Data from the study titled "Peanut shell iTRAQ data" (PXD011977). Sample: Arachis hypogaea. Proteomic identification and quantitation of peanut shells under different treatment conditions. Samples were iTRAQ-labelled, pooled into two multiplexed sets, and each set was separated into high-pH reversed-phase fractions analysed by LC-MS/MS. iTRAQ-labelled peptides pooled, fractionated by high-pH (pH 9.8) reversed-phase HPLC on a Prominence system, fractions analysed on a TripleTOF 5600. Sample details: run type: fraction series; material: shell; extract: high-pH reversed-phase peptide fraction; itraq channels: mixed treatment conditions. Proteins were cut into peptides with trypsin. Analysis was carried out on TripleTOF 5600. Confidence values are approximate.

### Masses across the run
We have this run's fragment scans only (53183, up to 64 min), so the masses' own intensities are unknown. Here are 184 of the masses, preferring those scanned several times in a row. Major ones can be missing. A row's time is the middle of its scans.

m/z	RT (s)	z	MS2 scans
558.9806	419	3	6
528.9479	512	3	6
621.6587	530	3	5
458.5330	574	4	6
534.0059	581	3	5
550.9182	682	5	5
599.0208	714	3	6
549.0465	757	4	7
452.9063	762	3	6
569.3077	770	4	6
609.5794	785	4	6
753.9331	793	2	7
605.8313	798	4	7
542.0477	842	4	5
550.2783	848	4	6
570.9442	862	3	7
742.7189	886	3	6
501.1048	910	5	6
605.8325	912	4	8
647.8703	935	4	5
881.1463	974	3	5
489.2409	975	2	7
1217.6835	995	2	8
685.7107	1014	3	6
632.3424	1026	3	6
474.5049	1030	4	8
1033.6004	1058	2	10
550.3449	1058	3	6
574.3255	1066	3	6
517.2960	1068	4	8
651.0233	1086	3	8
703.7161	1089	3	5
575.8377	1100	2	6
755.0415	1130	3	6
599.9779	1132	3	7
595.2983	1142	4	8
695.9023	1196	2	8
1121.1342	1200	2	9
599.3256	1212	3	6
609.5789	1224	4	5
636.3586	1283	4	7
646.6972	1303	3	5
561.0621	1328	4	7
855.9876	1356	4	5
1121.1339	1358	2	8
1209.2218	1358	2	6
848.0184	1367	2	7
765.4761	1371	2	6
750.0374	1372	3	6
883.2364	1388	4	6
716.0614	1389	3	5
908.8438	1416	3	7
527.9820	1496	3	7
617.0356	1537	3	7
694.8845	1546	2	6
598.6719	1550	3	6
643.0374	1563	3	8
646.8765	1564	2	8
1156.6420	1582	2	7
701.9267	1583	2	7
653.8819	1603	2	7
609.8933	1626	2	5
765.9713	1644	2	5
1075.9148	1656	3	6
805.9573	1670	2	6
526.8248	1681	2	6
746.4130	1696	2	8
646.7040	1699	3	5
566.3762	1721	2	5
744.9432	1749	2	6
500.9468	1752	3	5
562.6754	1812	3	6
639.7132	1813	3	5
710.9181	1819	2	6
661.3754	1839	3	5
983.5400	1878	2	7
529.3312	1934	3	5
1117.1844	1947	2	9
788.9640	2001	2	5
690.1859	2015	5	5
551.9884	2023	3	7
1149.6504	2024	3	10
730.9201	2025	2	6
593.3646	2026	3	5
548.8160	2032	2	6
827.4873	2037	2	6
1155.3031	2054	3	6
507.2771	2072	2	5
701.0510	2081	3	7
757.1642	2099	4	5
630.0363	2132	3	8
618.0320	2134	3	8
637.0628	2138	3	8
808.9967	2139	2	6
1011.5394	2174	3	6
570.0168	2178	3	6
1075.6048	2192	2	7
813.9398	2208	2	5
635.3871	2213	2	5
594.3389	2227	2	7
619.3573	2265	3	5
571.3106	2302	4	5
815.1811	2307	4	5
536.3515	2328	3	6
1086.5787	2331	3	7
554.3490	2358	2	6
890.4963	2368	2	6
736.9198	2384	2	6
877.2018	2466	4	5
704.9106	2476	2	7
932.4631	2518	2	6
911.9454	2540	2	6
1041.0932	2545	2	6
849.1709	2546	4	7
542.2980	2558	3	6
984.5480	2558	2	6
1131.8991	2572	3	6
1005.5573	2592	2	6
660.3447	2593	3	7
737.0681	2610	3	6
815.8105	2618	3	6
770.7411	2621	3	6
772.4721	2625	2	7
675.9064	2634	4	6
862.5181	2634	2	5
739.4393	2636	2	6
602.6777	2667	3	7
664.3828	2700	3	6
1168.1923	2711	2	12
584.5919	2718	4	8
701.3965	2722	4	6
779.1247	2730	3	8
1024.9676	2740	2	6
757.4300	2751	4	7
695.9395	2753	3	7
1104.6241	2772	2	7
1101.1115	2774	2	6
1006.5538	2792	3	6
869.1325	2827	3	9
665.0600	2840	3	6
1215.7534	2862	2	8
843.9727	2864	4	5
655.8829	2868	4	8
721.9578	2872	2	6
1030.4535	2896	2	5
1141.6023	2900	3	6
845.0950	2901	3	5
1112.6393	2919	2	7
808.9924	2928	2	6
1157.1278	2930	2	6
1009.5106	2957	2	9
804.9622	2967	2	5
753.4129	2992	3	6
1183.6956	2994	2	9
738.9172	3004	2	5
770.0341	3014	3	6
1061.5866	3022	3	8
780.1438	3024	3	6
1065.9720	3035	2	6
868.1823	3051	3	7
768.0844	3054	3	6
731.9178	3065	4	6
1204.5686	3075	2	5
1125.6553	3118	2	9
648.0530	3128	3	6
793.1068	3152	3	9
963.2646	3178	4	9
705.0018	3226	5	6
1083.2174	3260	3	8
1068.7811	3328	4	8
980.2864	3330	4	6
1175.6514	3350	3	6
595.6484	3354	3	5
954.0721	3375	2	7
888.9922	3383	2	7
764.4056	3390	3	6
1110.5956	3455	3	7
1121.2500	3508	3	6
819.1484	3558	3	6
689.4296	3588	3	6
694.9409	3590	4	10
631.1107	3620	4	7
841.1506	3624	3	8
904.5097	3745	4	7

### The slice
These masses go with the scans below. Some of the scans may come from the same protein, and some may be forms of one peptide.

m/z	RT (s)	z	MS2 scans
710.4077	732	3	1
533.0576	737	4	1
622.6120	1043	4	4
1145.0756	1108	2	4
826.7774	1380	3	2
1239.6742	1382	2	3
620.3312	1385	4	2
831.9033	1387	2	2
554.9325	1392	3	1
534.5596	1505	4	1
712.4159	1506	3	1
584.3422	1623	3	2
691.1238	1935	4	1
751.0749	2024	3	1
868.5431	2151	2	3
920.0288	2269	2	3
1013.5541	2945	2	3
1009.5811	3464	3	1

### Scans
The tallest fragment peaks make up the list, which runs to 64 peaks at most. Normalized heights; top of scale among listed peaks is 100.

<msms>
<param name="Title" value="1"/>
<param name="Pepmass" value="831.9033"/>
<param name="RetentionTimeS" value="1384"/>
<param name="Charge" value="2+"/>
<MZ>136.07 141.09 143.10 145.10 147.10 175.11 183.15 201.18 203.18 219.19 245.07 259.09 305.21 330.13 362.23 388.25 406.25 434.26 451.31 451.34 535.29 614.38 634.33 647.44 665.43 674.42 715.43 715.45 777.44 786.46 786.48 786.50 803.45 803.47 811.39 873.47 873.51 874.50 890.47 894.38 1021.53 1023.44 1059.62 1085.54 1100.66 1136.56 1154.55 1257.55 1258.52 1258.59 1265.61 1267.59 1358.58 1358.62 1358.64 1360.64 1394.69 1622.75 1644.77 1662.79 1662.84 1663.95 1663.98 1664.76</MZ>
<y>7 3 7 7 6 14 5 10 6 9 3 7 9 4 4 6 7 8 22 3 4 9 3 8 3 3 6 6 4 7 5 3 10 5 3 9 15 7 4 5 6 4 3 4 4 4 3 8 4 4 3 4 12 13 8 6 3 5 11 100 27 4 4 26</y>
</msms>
Leading candidate: (+304.21)-TYAEMENVMDR - very likely, 90%
Source protein: GrpE protein homolog (Ahy_A07g031245, A0A445C3C5)
Peaks accounted for:
894.38: y7
1023.44: y8
406.25: b1
305.21: intact tag

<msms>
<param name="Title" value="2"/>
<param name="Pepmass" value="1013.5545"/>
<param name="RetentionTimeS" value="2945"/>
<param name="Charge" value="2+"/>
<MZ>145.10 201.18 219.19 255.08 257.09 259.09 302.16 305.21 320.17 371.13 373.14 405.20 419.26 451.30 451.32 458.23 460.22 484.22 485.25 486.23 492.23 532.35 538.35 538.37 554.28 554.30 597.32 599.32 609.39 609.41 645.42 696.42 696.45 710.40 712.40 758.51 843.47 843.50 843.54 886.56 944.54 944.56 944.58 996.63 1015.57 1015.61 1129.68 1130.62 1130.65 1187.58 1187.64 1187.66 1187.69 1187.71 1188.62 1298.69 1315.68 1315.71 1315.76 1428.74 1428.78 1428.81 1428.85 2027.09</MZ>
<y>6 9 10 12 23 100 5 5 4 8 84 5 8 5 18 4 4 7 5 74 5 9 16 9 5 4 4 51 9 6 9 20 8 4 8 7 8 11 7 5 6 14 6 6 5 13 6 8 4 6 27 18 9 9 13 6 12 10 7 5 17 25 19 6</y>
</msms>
Leading candidate: no peptide assigned

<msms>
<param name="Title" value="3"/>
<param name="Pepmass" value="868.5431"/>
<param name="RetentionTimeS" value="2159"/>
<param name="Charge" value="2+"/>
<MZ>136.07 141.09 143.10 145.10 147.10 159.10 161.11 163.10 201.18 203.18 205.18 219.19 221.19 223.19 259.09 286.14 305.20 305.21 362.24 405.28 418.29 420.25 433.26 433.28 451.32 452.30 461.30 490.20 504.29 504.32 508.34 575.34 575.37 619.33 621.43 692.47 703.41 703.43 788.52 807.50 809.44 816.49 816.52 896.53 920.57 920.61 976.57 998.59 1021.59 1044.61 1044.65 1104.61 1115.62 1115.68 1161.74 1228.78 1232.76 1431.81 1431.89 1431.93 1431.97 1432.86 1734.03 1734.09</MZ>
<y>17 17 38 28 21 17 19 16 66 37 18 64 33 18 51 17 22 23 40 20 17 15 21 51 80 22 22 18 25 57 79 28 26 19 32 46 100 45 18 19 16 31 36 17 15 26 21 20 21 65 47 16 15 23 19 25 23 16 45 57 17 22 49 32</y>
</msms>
Leading candidate: (+304.21)-GAAAQILDAIGK(+304.21) - near certain, 99%
Source protein: BRO1 domain-containing protein (Ahy_A09g042126, A0A445BEV0)
Peaks accounted for:
451.32: y1
508.34: y2
621.43: y3
692.47: y4
807.50: y5
920.57: y6
1161.74: y8
1232.76: y9
362.24: b1
433.28: b2
504.32: b3
575.34: b4
703.41: b5
816.49: b6
1044.61: b8
1115.62: b9
405.28: a2
305.21: intact tag

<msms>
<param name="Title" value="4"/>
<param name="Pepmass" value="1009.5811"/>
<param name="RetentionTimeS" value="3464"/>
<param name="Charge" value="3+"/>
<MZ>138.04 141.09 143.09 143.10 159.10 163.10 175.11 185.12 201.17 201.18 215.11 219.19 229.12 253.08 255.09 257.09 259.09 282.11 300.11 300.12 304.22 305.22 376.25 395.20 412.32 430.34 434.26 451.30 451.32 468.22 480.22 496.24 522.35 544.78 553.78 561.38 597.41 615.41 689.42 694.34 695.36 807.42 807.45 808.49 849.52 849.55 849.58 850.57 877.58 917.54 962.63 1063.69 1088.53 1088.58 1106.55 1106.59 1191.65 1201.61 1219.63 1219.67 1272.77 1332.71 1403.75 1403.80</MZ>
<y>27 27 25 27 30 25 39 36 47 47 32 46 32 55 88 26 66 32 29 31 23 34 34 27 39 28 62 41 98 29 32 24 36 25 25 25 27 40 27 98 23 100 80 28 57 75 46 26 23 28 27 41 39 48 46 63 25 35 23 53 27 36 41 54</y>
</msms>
Leading candidate: (+304.21)-EMELPDSILALEGNFTLPTSLK(+304.21) - very likely, 90%
Source protein: BRO1 domain-containing protein (Ahy_A09g042126, A0A445BEV0)
Peaks accounted for:
451.32: y1
849.55: y5
962.63: y6
1063.69: y7
434.26: b1
694.34: b3
807.42: b4
1106.55: b7
1219.63: b8
1332.71: b9
1403.75: b10
1088.53: b7-H2O
1201.61: b8-H2O
300.12: int. PDS
305.22: intact tag

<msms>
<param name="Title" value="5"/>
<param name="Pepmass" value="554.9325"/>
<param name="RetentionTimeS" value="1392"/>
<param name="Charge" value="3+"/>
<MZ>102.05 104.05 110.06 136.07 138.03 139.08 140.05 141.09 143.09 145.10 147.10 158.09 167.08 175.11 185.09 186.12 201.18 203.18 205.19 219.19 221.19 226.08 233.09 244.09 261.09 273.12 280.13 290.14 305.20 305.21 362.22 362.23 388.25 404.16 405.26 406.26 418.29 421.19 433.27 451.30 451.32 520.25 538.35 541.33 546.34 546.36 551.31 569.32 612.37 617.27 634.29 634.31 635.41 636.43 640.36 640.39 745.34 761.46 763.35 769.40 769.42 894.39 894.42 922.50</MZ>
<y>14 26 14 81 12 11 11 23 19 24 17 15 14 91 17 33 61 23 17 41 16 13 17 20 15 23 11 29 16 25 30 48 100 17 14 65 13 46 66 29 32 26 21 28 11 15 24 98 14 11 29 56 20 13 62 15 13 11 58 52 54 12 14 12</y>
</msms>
Leading candidate: (+304.21)-TYAEMENVMDR - near certain, 99%
Source protein: GrpE protein homolog (Ahy_A07g031245, A0A445C3C5)
Peaks accounted for:
290.14: y2
421.19: y3
520.25: y4
634.29: y5
894.39: y7
406.26: b1
569.32: b2
640.36: b3
769.40: b4
273.12: y2-NH3
404.16: y3-NH3
617.27: y5-NH3
551.31: b2-H2O
541.33: a2
612.37: a3
305.21: intact tag

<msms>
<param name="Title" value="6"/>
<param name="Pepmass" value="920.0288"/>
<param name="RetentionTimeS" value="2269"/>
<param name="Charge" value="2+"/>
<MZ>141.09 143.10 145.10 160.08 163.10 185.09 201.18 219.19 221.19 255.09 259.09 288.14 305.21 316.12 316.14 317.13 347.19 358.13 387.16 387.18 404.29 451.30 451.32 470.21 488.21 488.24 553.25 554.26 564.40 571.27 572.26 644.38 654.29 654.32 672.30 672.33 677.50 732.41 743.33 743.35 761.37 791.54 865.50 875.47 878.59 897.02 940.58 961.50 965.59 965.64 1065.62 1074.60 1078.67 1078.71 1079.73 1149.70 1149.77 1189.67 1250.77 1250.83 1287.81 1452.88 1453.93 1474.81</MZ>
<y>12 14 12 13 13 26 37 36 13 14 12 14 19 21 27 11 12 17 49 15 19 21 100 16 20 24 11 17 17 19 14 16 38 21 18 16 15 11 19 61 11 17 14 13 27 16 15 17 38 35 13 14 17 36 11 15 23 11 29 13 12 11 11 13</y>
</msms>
Leading candidate: (+42.01)-AAMATTTALSSNLIK(+304.21) - near certain, 99%
Source protein: Thiamine biosynthetic enzyme (Q06H36)
Peaks accounted for:
451.32: y1
564.40: y2
677.50: y3
791.54: y4
965.59: y6
1078.67: y7
1149.70: y8
1250.77: y9
1452.88: y11
185.09: b2
387.16: b4
488.21: b5
470.21: b5-H2O
672.30: b7-H2O
743.33: b8-H2O
288.14: a3
305.21: intact tag

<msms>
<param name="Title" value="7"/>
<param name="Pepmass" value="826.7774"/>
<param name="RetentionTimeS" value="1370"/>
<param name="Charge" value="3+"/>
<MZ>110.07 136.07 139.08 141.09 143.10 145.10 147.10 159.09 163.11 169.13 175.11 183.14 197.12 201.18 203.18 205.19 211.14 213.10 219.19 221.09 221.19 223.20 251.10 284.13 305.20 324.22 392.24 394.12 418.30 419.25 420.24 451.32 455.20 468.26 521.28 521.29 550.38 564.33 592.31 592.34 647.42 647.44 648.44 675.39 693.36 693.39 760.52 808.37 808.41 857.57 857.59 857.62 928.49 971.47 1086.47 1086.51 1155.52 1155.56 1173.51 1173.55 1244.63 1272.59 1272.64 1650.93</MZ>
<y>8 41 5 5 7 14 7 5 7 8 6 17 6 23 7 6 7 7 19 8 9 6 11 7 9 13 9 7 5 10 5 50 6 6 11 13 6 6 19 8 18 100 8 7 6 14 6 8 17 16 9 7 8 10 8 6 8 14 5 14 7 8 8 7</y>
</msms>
Leading candidate: (+304.21)-SEATN(+0.98)YDSVYGEPIPVK(+304.21) - very likely, 95%
Source protein: Proteasome subunit alpha type (Ahy_A10g047187, A0A445B1X8)
Peaks accounted for:
451.32: y1
550.38: y2
647.44: y3
324.22: y3²⁺
760.52: y4
857.57: y5
392.24: b1
521.29: b2
592.31: b3
693.36: b4
808.41: b5
971.47: b6
1086.47: b7
1173.51: b8
1272.59: b9
1155.52: b8-H2O
564.33: a3
221.09: int. YG
394.12: int. N(+0.98)YD

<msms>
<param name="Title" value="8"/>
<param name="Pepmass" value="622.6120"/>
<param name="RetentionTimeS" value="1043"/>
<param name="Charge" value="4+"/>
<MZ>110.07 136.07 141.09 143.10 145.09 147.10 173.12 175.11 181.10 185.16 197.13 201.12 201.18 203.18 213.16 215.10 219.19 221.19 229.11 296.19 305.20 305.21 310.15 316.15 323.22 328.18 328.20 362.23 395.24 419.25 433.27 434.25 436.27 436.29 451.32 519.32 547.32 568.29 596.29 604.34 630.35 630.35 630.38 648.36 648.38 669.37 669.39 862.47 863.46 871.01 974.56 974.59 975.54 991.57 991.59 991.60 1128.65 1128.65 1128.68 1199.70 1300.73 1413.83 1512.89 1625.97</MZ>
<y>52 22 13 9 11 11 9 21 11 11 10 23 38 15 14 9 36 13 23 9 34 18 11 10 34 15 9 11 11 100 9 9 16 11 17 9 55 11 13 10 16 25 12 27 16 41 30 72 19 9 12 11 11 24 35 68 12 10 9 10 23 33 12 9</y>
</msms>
Leading candidate: (+304.21)-NQVSEIVMK(+304.21)GNEVK(+304.21) - very likely, 90%
Source protein: Pollen Ole e 1 allergen and extensin family protein (Ahy_B08g093874, A0A444Y7G8)
Peaks accounted for:
451.32: y1
1413.83: y7
1512.89: y8
1625.97: y9
419.25: b1
547.32: b2
862.47: b5
975.54: b6
519.32: a2
316.15: int. VSE

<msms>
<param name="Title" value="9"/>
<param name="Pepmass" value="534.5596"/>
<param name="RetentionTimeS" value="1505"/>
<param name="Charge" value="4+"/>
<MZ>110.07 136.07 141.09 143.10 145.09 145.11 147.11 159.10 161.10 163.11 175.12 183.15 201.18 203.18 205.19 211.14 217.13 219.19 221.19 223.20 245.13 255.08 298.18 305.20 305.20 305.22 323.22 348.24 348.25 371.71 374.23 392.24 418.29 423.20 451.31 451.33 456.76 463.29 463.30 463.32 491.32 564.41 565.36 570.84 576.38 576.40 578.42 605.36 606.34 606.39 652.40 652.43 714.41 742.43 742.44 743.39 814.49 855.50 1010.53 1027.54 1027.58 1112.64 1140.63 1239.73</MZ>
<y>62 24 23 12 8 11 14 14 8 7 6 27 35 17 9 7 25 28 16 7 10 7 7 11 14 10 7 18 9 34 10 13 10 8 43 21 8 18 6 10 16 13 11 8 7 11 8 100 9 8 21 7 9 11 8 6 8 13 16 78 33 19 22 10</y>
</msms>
Leading candidate: (+304.21)-SVNHLGDLVPFSNK(+304.21) - near certain, 99%
Source protein: allene-oxide cyclase (Ahy_B05g076496, A0A444Z3D7)
Peaks accounted for:
451.31: y1
565.36: y2
652.40: y3
392.24: b1
491.32: b2
605.36: b3
742.43: b4
371.71: b4²⁺
855.50: b5
456.76: b6²⁺
1027.54: b7
1140.63: b8
1010.53: b7-NH3
463.32: a2
1112.64: a8
423.20: int. HLGD

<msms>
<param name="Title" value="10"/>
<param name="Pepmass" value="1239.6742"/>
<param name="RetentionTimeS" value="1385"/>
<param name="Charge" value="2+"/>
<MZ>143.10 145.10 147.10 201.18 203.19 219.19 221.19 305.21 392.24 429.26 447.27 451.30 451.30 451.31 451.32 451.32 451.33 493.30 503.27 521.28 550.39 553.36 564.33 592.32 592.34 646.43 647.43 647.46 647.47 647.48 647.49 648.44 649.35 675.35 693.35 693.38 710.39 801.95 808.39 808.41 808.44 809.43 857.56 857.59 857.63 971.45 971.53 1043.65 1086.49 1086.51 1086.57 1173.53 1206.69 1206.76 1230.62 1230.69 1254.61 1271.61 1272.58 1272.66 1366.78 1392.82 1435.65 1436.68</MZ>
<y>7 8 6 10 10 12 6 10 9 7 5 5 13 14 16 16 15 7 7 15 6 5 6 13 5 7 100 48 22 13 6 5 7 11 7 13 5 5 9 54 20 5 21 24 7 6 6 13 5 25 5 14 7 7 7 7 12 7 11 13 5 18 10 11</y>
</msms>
Same neutral mass as scan 7, at another charge and at about the same time. The peaks in common include scan 7's b5, b7, b8, b9, y1, y2, y3 and y5.
Leading candidate: (+304.21)-SEATN(+0.98)YDSVYGEPIPVK(+304.21) - near certain, 99%
Source protein: Proteasome subunit alpha type (Ahy_A10g047187, A0A445B1X8)
Peaks accounted for:
451.32: y1
550.39: y2
647.43: y3
857.56: y5
1043.65: y7
1206.69: y8
1392.82: y10
392.24: b1
521.28: b2
592.32: b3
693.38: b4
808.41: b5
971.45: b6
1086.49: b7
1173.53: b8
1272.58: b9
1435.65: b10
503.27: b2-H2O
675.35: b4-H2O
493.30: a2
564.33: a3
1230.62: precursor-H2O²⁺

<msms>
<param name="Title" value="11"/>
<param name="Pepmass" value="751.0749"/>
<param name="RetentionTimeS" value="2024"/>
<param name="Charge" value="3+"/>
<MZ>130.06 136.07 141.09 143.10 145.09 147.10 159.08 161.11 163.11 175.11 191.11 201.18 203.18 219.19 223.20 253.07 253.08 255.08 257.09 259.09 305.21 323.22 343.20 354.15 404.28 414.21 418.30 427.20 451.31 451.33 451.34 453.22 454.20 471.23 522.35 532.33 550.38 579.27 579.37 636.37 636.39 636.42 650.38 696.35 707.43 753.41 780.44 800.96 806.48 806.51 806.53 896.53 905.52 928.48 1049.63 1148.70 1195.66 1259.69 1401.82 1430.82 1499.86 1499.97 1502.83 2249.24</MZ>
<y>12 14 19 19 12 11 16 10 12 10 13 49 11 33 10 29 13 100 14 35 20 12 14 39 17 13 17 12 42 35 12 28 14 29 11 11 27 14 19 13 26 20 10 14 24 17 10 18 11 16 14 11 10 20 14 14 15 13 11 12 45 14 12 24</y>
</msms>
Leading candidate: unknown

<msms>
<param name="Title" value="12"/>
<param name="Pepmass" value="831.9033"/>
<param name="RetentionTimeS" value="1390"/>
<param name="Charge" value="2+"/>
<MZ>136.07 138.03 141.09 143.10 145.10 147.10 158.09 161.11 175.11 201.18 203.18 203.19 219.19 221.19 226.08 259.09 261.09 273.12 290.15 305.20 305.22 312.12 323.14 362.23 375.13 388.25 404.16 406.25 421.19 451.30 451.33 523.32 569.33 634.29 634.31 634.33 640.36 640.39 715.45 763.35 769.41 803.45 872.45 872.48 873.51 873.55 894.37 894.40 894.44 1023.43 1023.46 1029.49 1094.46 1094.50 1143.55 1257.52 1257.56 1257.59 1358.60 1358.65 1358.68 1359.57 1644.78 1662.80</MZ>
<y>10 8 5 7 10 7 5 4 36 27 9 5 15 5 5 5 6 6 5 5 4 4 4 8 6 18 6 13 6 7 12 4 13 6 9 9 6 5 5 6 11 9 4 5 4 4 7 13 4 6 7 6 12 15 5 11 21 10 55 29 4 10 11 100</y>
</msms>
Same precursor as scan 1 and at about the same time. Recurring here: scan 1's b1, y7 and y8.
Leading candidate: (+304.21)-TYAEMENVMDR - near certain, 99%
Source protein: GrpE protein homolog (Ahy_A07g031245, A0A445C3C5)
Peaks accounted for:
290.15: y2
421.19: y3
634.29: y5
763.35: y6
894.37: y7
1023.43: y8
1094.46: y9
1257.52: y10
406.25: b1
569.33: b2
640.36: b3
769.41: b4
1029.49: b6
1143.55: b7
273.12: y2-NH3
404.16: y3-NH3

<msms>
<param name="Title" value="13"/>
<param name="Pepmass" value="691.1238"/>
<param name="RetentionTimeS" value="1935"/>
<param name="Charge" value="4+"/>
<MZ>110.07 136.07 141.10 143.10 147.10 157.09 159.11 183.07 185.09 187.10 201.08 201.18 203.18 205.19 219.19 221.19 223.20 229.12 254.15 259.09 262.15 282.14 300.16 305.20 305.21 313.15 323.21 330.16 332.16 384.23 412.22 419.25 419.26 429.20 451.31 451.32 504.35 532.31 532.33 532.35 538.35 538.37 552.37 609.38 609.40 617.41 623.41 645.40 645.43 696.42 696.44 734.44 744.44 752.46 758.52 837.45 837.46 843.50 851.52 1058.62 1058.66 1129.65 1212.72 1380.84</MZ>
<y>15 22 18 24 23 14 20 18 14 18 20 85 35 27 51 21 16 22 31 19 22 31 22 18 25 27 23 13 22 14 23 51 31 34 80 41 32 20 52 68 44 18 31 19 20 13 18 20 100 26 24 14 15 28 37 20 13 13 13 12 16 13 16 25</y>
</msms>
Leading candidate: (+42.01)-ASVEIAQQVPTNVTETEAVEATK(+304.21) - very likely, 90%
Source protein: Uncharacterized protein (Ahy_A01g000719, A0A445EL02)
Peaks accounted for:
451.32: y1
552.37: y2
623.41: y3
752.46: y4
851.52: y5
300.16: b3
429.20: b4
734.44: y4-H2O
305.21: intact tag

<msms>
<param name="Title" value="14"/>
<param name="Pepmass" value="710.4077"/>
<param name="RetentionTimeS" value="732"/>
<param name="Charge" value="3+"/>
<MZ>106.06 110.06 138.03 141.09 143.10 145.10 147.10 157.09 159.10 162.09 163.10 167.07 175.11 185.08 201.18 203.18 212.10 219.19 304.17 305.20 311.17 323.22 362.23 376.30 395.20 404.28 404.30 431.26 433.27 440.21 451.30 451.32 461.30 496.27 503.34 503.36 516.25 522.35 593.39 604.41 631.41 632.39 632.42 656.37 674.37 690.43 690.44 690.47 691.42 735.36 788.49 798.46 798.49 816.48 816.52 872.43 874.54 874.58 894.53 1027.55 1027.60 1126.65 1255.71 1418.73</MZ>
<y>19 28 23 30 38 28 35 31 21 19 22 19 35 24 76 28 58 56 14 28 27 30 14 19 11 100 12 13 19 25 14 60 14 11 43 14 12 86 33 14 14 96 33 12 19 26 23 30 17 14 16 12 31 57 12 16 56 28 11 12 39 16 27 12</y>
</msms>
Leading candidate: (+304.21)-VVEPSPNVEPSPAAK(+304.21) - near certain, 99%
Source protein: allene-oxide cyclase (Ahy_B05g076496, A0A444Z3D7)
Peaks accounted for:
451.32: y1
522.35: y2
593.39: y3
690.44: y4
874.54: y6
404.28: b1
632.39: b3
816.48: b5
1027.55: b7
1126.65: b8
798.46: b5-H2O
604.41: a3
311.17: int. PNV
440.21: int. PNVE

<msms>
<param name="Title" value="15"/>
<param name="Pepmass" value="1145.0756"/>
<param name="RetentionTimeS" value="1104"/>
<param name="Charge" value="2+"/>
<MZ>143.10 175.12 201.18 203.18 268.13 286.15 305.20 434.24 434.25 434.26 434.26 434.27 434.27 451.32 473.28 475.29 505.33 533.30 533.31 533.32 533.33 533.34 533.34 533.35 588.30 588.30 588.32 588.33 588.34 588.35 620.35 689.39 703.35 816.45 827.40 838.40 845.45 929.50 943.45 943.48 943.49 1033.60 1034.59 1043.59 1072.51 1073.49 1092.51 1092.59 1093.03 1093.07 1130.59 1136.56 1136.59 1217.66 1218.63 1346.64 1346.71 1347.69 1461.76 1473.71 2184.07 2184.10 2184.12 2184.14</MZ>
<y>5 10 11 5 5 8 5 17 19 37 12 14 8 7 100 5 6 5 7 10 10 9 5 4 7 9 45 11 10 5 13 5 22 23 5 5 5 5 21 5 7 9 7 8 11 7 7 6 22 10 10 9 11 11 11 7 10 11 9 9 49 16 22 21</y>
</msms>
Leading candidate: unassigned

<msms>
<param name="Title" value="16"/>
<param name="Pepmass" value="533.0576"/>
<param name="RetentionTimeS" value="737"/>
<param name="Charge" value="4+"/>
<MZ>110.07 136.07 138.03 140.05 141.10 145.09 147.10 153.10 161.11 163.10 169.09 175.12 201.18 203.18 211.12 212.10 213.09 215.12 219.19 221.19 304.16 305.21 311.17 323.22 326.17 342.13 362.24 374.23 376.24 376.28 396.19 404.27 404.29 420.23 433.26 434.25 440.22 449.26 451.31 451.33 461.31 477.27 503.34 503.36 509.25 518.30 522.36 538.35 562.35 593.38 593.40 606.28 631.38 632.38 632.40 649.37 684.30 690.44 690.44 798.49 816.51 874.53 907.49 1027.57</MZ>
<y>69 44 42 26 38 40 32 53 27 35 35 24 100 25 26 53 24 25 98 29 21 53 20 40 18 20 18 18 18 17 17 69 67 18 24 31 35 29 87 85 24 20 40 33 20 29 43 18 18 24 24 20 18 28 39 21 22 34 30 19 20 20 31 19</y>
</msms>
The same neutral mass as scan 14, in a different charge state and at about the same time. Recurring here: that scan's b3, b7, y2, y3, y4 and y6.
Leading candidate: (+304.21)-VVEPSPNVEPSPAAK(+304.21) - very likely, 90%
Source protein: allene-oxide cyclase (Ahy_B05g076496, A0A444Z3D7)
Peaks accounted for:
522.36: y2
593.40: y3
690.44: y4
874.53: y6
404.29: b1
503.34: b2
632.40: b3
1027.57: b7
376.28: a1

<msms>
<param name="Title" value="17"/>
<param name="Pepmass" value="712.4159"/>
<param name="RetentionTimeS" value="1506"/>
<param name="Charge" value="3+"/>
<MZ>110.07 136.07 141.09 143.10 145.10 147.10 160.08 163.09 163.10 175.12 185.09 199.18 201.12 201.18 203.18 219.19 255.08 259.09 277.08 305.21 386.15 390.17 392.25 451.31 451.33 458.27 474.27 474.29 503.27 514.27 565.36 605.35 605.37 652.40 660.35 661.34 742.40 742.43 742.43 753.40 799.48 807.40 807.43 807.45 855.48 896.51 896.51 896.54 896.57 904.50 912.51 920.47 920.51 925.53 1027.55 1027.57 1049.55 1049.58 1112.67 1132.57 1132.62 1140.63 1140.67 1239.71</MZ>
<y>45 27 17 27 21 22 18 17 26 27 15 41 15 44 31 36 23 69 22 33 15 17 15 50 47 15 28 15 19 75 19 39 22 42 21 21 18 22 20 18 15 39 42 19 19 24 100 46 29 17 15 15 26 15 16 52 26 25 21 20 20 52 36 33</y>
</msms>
The same neutral mass as scan 9, in a different charge state and at about the same time. The peaks in common include scan 9's b3, b4, b5, b7, b8, y1, y2 and y3.
Leading candidate: (+304.21)-SVNHLGDLVPFSNK(+304.21) - near certain, 99%
Source protein: allene-oxide cyclase (Ahy_B05g076496, A0A444Z3D7)
Peaks accounted for:
451.31: y1
565.36: y2
652.40: y3
799.48: y4
896.51: y5
392.25: b1
605.35: b3
742.43: b4
855.48: b5
912.51: b6
1027.55: b7
514.27: b7²⁺
1140.63: b8
1239.71: b9
660.35: b10-NH3²⁺

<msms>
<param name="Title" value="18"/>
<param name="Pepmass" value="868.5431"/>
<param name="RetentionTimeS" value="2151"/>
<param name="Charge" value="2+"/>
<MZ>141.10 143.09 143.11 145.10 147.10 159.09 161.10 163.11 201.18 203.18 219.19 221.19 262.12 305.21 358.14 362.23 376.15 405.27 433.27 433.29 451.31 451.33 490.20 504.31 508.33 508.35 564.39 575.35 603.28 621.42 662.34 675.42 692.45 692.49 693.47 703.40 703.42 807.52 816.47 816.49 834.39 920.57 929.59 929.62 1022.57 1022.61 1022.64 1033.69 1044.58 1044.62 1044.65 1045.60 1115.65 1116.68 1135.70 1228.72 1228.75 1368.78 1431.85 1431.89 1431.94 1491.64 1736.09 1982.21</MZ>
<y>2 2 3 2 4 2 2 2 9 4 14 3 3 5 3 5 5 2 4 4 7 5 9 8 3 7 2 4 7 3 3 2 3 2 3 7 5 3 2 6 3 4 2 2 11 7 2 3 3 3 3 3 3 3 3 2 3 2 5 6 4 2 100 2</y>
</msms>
The same precursor as scan 3 and at about the same time. Shared peaks include that scan's b3, b4, b5, b6, y1, y3, y4 and y6.
Leading candidate: (+304.21)-GAAAQILDAIGK(+304.21) - near certain, 99%
Source protein: BRO1 domain-containing protein (Ahy_A09g042126, A0A445BEV0)
Peaks accounted for:
451.31: y1
621.42: y3
692.45: y4
920.57: y6
362.23: b1
433.27: b2
504.31: b3
575.35: b4
703.40: b5
816.49: b6
929.59: b7
1044.58: b8
1115.65: b9
1228.72: b10
675.42: y4-NH3
508.33: y7-H2O²⁺
405.27: a2

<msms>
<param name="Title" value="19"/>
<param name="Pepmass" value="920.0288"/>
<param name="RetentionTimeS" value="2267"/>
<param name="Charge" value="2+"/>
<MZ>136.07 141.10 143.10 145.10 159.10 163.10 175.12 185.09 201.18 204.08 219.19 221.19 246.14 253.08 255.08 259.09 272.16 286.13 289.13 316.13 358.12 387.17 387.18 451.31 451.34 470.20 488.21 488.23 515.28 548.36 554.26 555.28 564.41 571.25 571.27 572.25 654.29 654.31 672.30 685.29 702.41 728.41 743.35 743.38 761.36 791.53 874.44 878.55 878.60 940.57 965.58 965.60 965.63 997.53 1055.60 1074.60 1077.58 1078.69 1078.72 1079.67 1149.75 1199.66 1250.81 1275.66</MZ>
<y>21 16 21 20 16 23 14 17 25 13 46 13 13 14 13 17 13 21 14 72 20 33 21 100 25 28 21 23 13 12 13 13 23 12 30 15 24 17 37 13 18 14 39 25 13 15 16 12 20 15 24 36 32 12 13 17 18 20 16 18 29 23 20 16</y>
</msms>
Same precursor as scan 6 and at about the same time. The peaks in common include that scan's b4, b5, y2, y4, y6 and y7.
Leading candidate: (+42.01)-AAMATTTALSSNLIK(+304.21) - near certain, 99%
Source protein: Thiamine biosynthetic enzyme (Q06H36)
Peaks accounted for:
451.31: y1
564.41: y2
791.53: y4
878.55: y5
965.60: y6
1078.69: y7
316.13: b3
387.17: b4
488.21: b5
761.36: b8
874.44: b9
470.20: b5-H2O
571.25: b6-H2O
672.30: b7-H2O
743.35: b8-H2O
272.16: int. ALS

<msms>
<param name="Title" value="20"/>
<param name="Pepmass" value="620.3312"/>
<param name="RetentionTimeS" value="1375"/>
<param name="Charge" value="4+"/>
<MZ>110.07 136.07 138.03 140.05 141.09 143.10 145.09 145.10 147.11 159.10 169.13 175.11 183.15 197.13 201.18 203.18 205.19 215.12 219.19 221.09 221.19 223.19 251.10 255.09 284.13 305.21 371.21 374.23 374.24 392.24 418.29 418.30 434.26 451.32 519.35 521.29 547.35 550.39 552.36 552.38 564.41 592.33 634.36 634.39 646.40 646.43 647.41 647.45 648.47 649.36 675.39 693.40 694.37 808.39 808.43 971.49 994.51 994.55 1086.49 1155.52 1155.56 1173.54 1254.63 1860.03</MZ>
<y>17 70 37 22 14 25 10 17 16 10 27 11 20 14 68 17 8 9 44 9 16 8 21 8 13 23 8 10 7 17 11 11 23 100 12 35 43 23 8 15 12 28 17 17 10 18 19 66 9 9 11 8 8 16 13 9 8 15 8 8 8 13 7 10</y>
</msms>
Same neutral mass as scan 7, at another charge and at about the same time. The peaks in common include that scan's b1, b2, b3, b7, y1 and y2.
Leading candidate: (+304.21)-SEATN(+0.98)YDSVYGEPIPVK(+304.21) - near certain, 98%
Source protein: Proteasome subunit alpha type (Ahy_A10g047187, A0A445B1X8)
Peaks accounted for:
451.32: y1
550.39: y2
392.24: b1
521.29: b2
592.33: b3
808.39: b5
1086.49: b7
1155.52: b8-H2O
284.13: int. GEP
305.21: intact tag

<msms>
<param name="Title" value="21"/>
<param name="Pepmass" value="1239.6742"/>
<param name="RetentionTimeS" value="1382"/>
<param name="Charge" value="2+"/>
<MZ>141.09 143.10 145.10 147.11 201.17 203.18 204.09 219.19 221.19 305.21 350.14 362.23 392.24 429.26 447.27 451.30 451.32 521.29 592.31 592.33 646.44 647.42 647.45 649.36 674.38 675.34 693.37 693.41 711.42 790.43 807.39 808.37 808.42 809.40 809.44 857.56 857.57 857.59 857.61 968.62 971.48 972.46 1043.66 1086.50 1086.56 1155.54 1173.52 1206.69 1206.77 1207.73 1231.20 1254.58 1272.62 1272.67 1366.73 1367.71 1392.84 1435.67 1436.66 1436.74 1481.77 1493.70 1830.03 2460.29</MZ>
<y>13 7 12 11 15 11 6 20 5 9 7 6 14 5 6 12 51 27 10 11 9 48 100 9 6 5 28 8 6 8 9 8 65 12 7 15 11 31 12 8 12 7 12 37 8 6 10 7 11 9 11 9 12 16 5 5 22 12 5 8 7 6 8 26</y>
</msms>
The same precursor as scan 10 and at about the same time. Recurring here: scan 10's b7, b8, b10, y1, y5, y7, y8 and y10.
Leading candidate: (+304.21)-SEATN(+0.98)YDSVYGEPIPVK(+304.21) - near certain, 99%
Source protein: Proteasome subunit alpha type (Ahy_A10g047187, A0A445B1X8)
Peaks accounted for:
451.32: y1
647.45: y3
857.57: y5
1043.66: y7
1206.69: y8
1392.84: y10
392.24: b1
521.29: b2
592.33: b3
693.37: b4
808.42: b5
971.48: b6
1086.50: b7
1173.52: b8
1272.62: b9
1435.67: b10
968.62: y6-H2O
1155.54: b8-H2O
1254.58: b9-H2O
350.14: int. YGE

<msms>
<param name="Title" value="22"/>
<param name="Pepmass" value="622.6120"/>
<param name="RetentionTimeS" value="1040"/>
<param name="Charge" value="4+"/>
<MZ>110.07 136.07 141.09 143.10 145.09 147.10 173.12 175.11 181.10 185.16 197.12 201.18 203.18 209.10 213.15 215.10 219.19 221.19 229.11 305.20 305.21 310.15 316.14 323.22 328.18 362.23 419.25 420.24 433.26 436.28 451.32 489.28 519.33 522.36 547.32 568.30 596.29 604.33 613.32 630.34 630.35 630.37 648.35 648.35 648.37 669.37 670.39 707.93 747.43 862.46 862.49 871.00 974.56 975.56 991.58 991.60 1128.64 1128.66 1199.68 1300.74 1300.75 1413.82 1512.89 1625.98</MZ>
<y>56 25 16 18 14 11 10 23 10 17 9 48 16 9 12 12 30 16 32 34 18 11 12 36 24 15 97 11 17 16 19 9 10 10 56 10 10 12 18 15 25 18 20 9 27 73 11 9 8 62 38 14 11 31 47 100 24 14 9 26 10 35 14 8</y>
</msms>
The same precursor as scan 8 and at about the same time. The peaks in common include that scan's b1, b2, b5, b6, y1, y7, y8 and y9.
Leading candidate: (+304.21)-NQVSEIVMK(+304.21)GNEVK(+304.21) - very likely, 90%
Source protein: Pollen Ole e 1 allergen and extensin family protein (Ahy_B08g093874, A0A444Y7G8)
Peaks accounted for:
451.32: y1
1413.82: y7
1512.89: y8
1625.98: y9
419.25: b1
547.32: b2
862.46: b5
975.56: b6
519.33: a2
305.21: intact tag

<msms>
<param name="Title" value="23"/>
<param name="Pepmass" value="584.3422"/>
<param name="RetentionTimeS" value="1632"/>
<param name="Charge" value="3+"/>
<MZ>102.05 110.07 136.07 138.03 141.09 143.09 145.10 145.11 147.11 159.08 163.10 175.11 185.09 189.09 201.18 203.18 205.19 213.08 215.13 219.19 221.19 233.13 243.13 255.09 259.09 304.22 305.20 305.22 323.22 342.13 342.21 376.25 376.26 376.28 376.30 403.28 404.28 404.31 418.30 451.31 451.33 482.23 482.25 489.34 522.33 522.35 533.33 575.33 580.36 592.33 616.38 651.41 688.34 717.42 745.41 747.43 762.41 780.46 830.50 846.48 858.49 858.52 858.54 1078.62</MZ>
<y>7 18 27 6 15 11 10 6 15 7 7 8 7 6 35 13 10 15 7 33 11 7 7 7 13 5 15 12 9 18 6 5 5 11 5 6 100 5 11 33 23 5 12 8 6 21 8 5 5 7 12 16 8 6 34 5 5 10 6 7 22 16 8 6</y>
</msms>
Leading candidate: (+304.21)-VPDELLEEAK(+304.21) - very likely, 90%
Source protein: Proteasome subunit alpha type (Ahy_A10g047187, A0A445B1X8)
Peaks accounted for:
522.35: y2
404.28: b1
745.41: b4
858.49: b5
376.28: a1
342.13: int. PDE

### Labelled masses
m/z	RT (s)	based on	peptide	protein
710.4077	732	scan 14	(+304.21)-VVEPSPNVEPSPAAK(+304.21)	allene-oxide cyclase (A0A444Z3D7)
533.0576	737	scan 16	(+304.21)-VVEPSPNVEPSPAAK(+304.21)	allene-oxide cyclase (A0A444Z3D7)
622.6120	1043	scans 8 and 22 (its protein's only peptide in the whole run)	(+304.21)-NQVSEIVMK(+304.21)GNEVK(+304.21)	Pollen Ole e 1 allergen and extensin family protein (A0A444Y7G8) (rests on one peptide)
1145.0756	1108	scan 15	unassigned	-
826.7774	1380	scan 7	(+304.21)-SEATN(+0.98)YDSVYGEPIPVK(+304.21)	Proteasome subunit alpha type (A0A445B1X8)
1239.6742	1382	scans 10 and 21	(+304.21)-SEATN(+0.98)YDSVYGEPIPVK(+304.21)	Proteasome subunit alpha type (A0A445B1X8)
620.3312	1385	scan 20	(+304.21)-SEATN(+0.98)YDSVYGEPIPVK(+304.21)	Proteasome subunit alpha type (A0A445B1X8)
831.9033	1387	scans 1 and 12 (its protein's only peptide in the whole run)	(+304.21)-TYAEMENVMDR	GrpE protein homolog (A0A445C3C5) (rests on one peptide)
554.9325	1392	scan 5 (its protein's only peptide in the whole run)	(+304.21)-TYAEMENVMDR	GrpE protein homolog (A0A445C3C5) (rests on one peptide)
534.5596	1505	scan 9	(+304.21)-SVNHLGDLVPFSNK(+304.21)	allene-oxide cyclase (A0A444Z3D7)
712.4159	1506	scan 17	(+304.21)-SVNHLGDLVPFSNK(+304.21)	allene-oxide cyclase (A0A444Z3D7)
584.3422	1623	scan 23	(+304.21)-VPDELLEEAK(+304.21)	Proteasome subunit alpha type (A0A445B1X8)
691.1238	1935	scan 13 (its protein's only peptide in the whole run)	(+42.01)-ASVEIAQQVPTNVTETEAVEATK(+304.21)	Uncharacterized protein (A0A445EL02) (rests on one peptide)
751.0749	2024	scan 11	unassigned	-
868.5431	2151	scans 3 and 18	(+304.21)-GAAAQILDAIGK(+304.21)	BRO1 domain-containing protein (A0A445BEV0)
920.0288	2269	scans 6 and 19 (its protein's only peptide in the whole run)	(+42.01)-AAMATTTALSSNLIK(+304.21)	Thiamine biosynthetic enzyme (Q06H36) (rests on one peptide)
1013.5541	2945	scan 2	unassigned	-
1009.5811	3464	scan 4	(+304.21)-EMELPDSILALEGNFTLPTSLK(+304.21)	BRO1 domain-containing protein (A0A445BEV0)

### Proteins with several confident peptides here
- Scans 3, 4 and 18: 2 peptides of BRO1 domain-containing protein (Ahy_A09g042126, A0A445BEV0). These scans cover residues 305-316 and 415-436 of its 905 residues.
- Scans 7, 10, 20, 21 and 23: 2 peptides of Proteasome subunit alpha type (Ahy_A10g047187, A0A445B1X8). These scans cover residues 94-110 and 265-274 of its 287 residues.
- Scans 9, 14, 16 and 17: 2 peptides of allene-oxide cyclase (Ahy_B05g076496, A0A444Z3D7). These scans cover residues 64-77 and 183-197 of its 210 residues.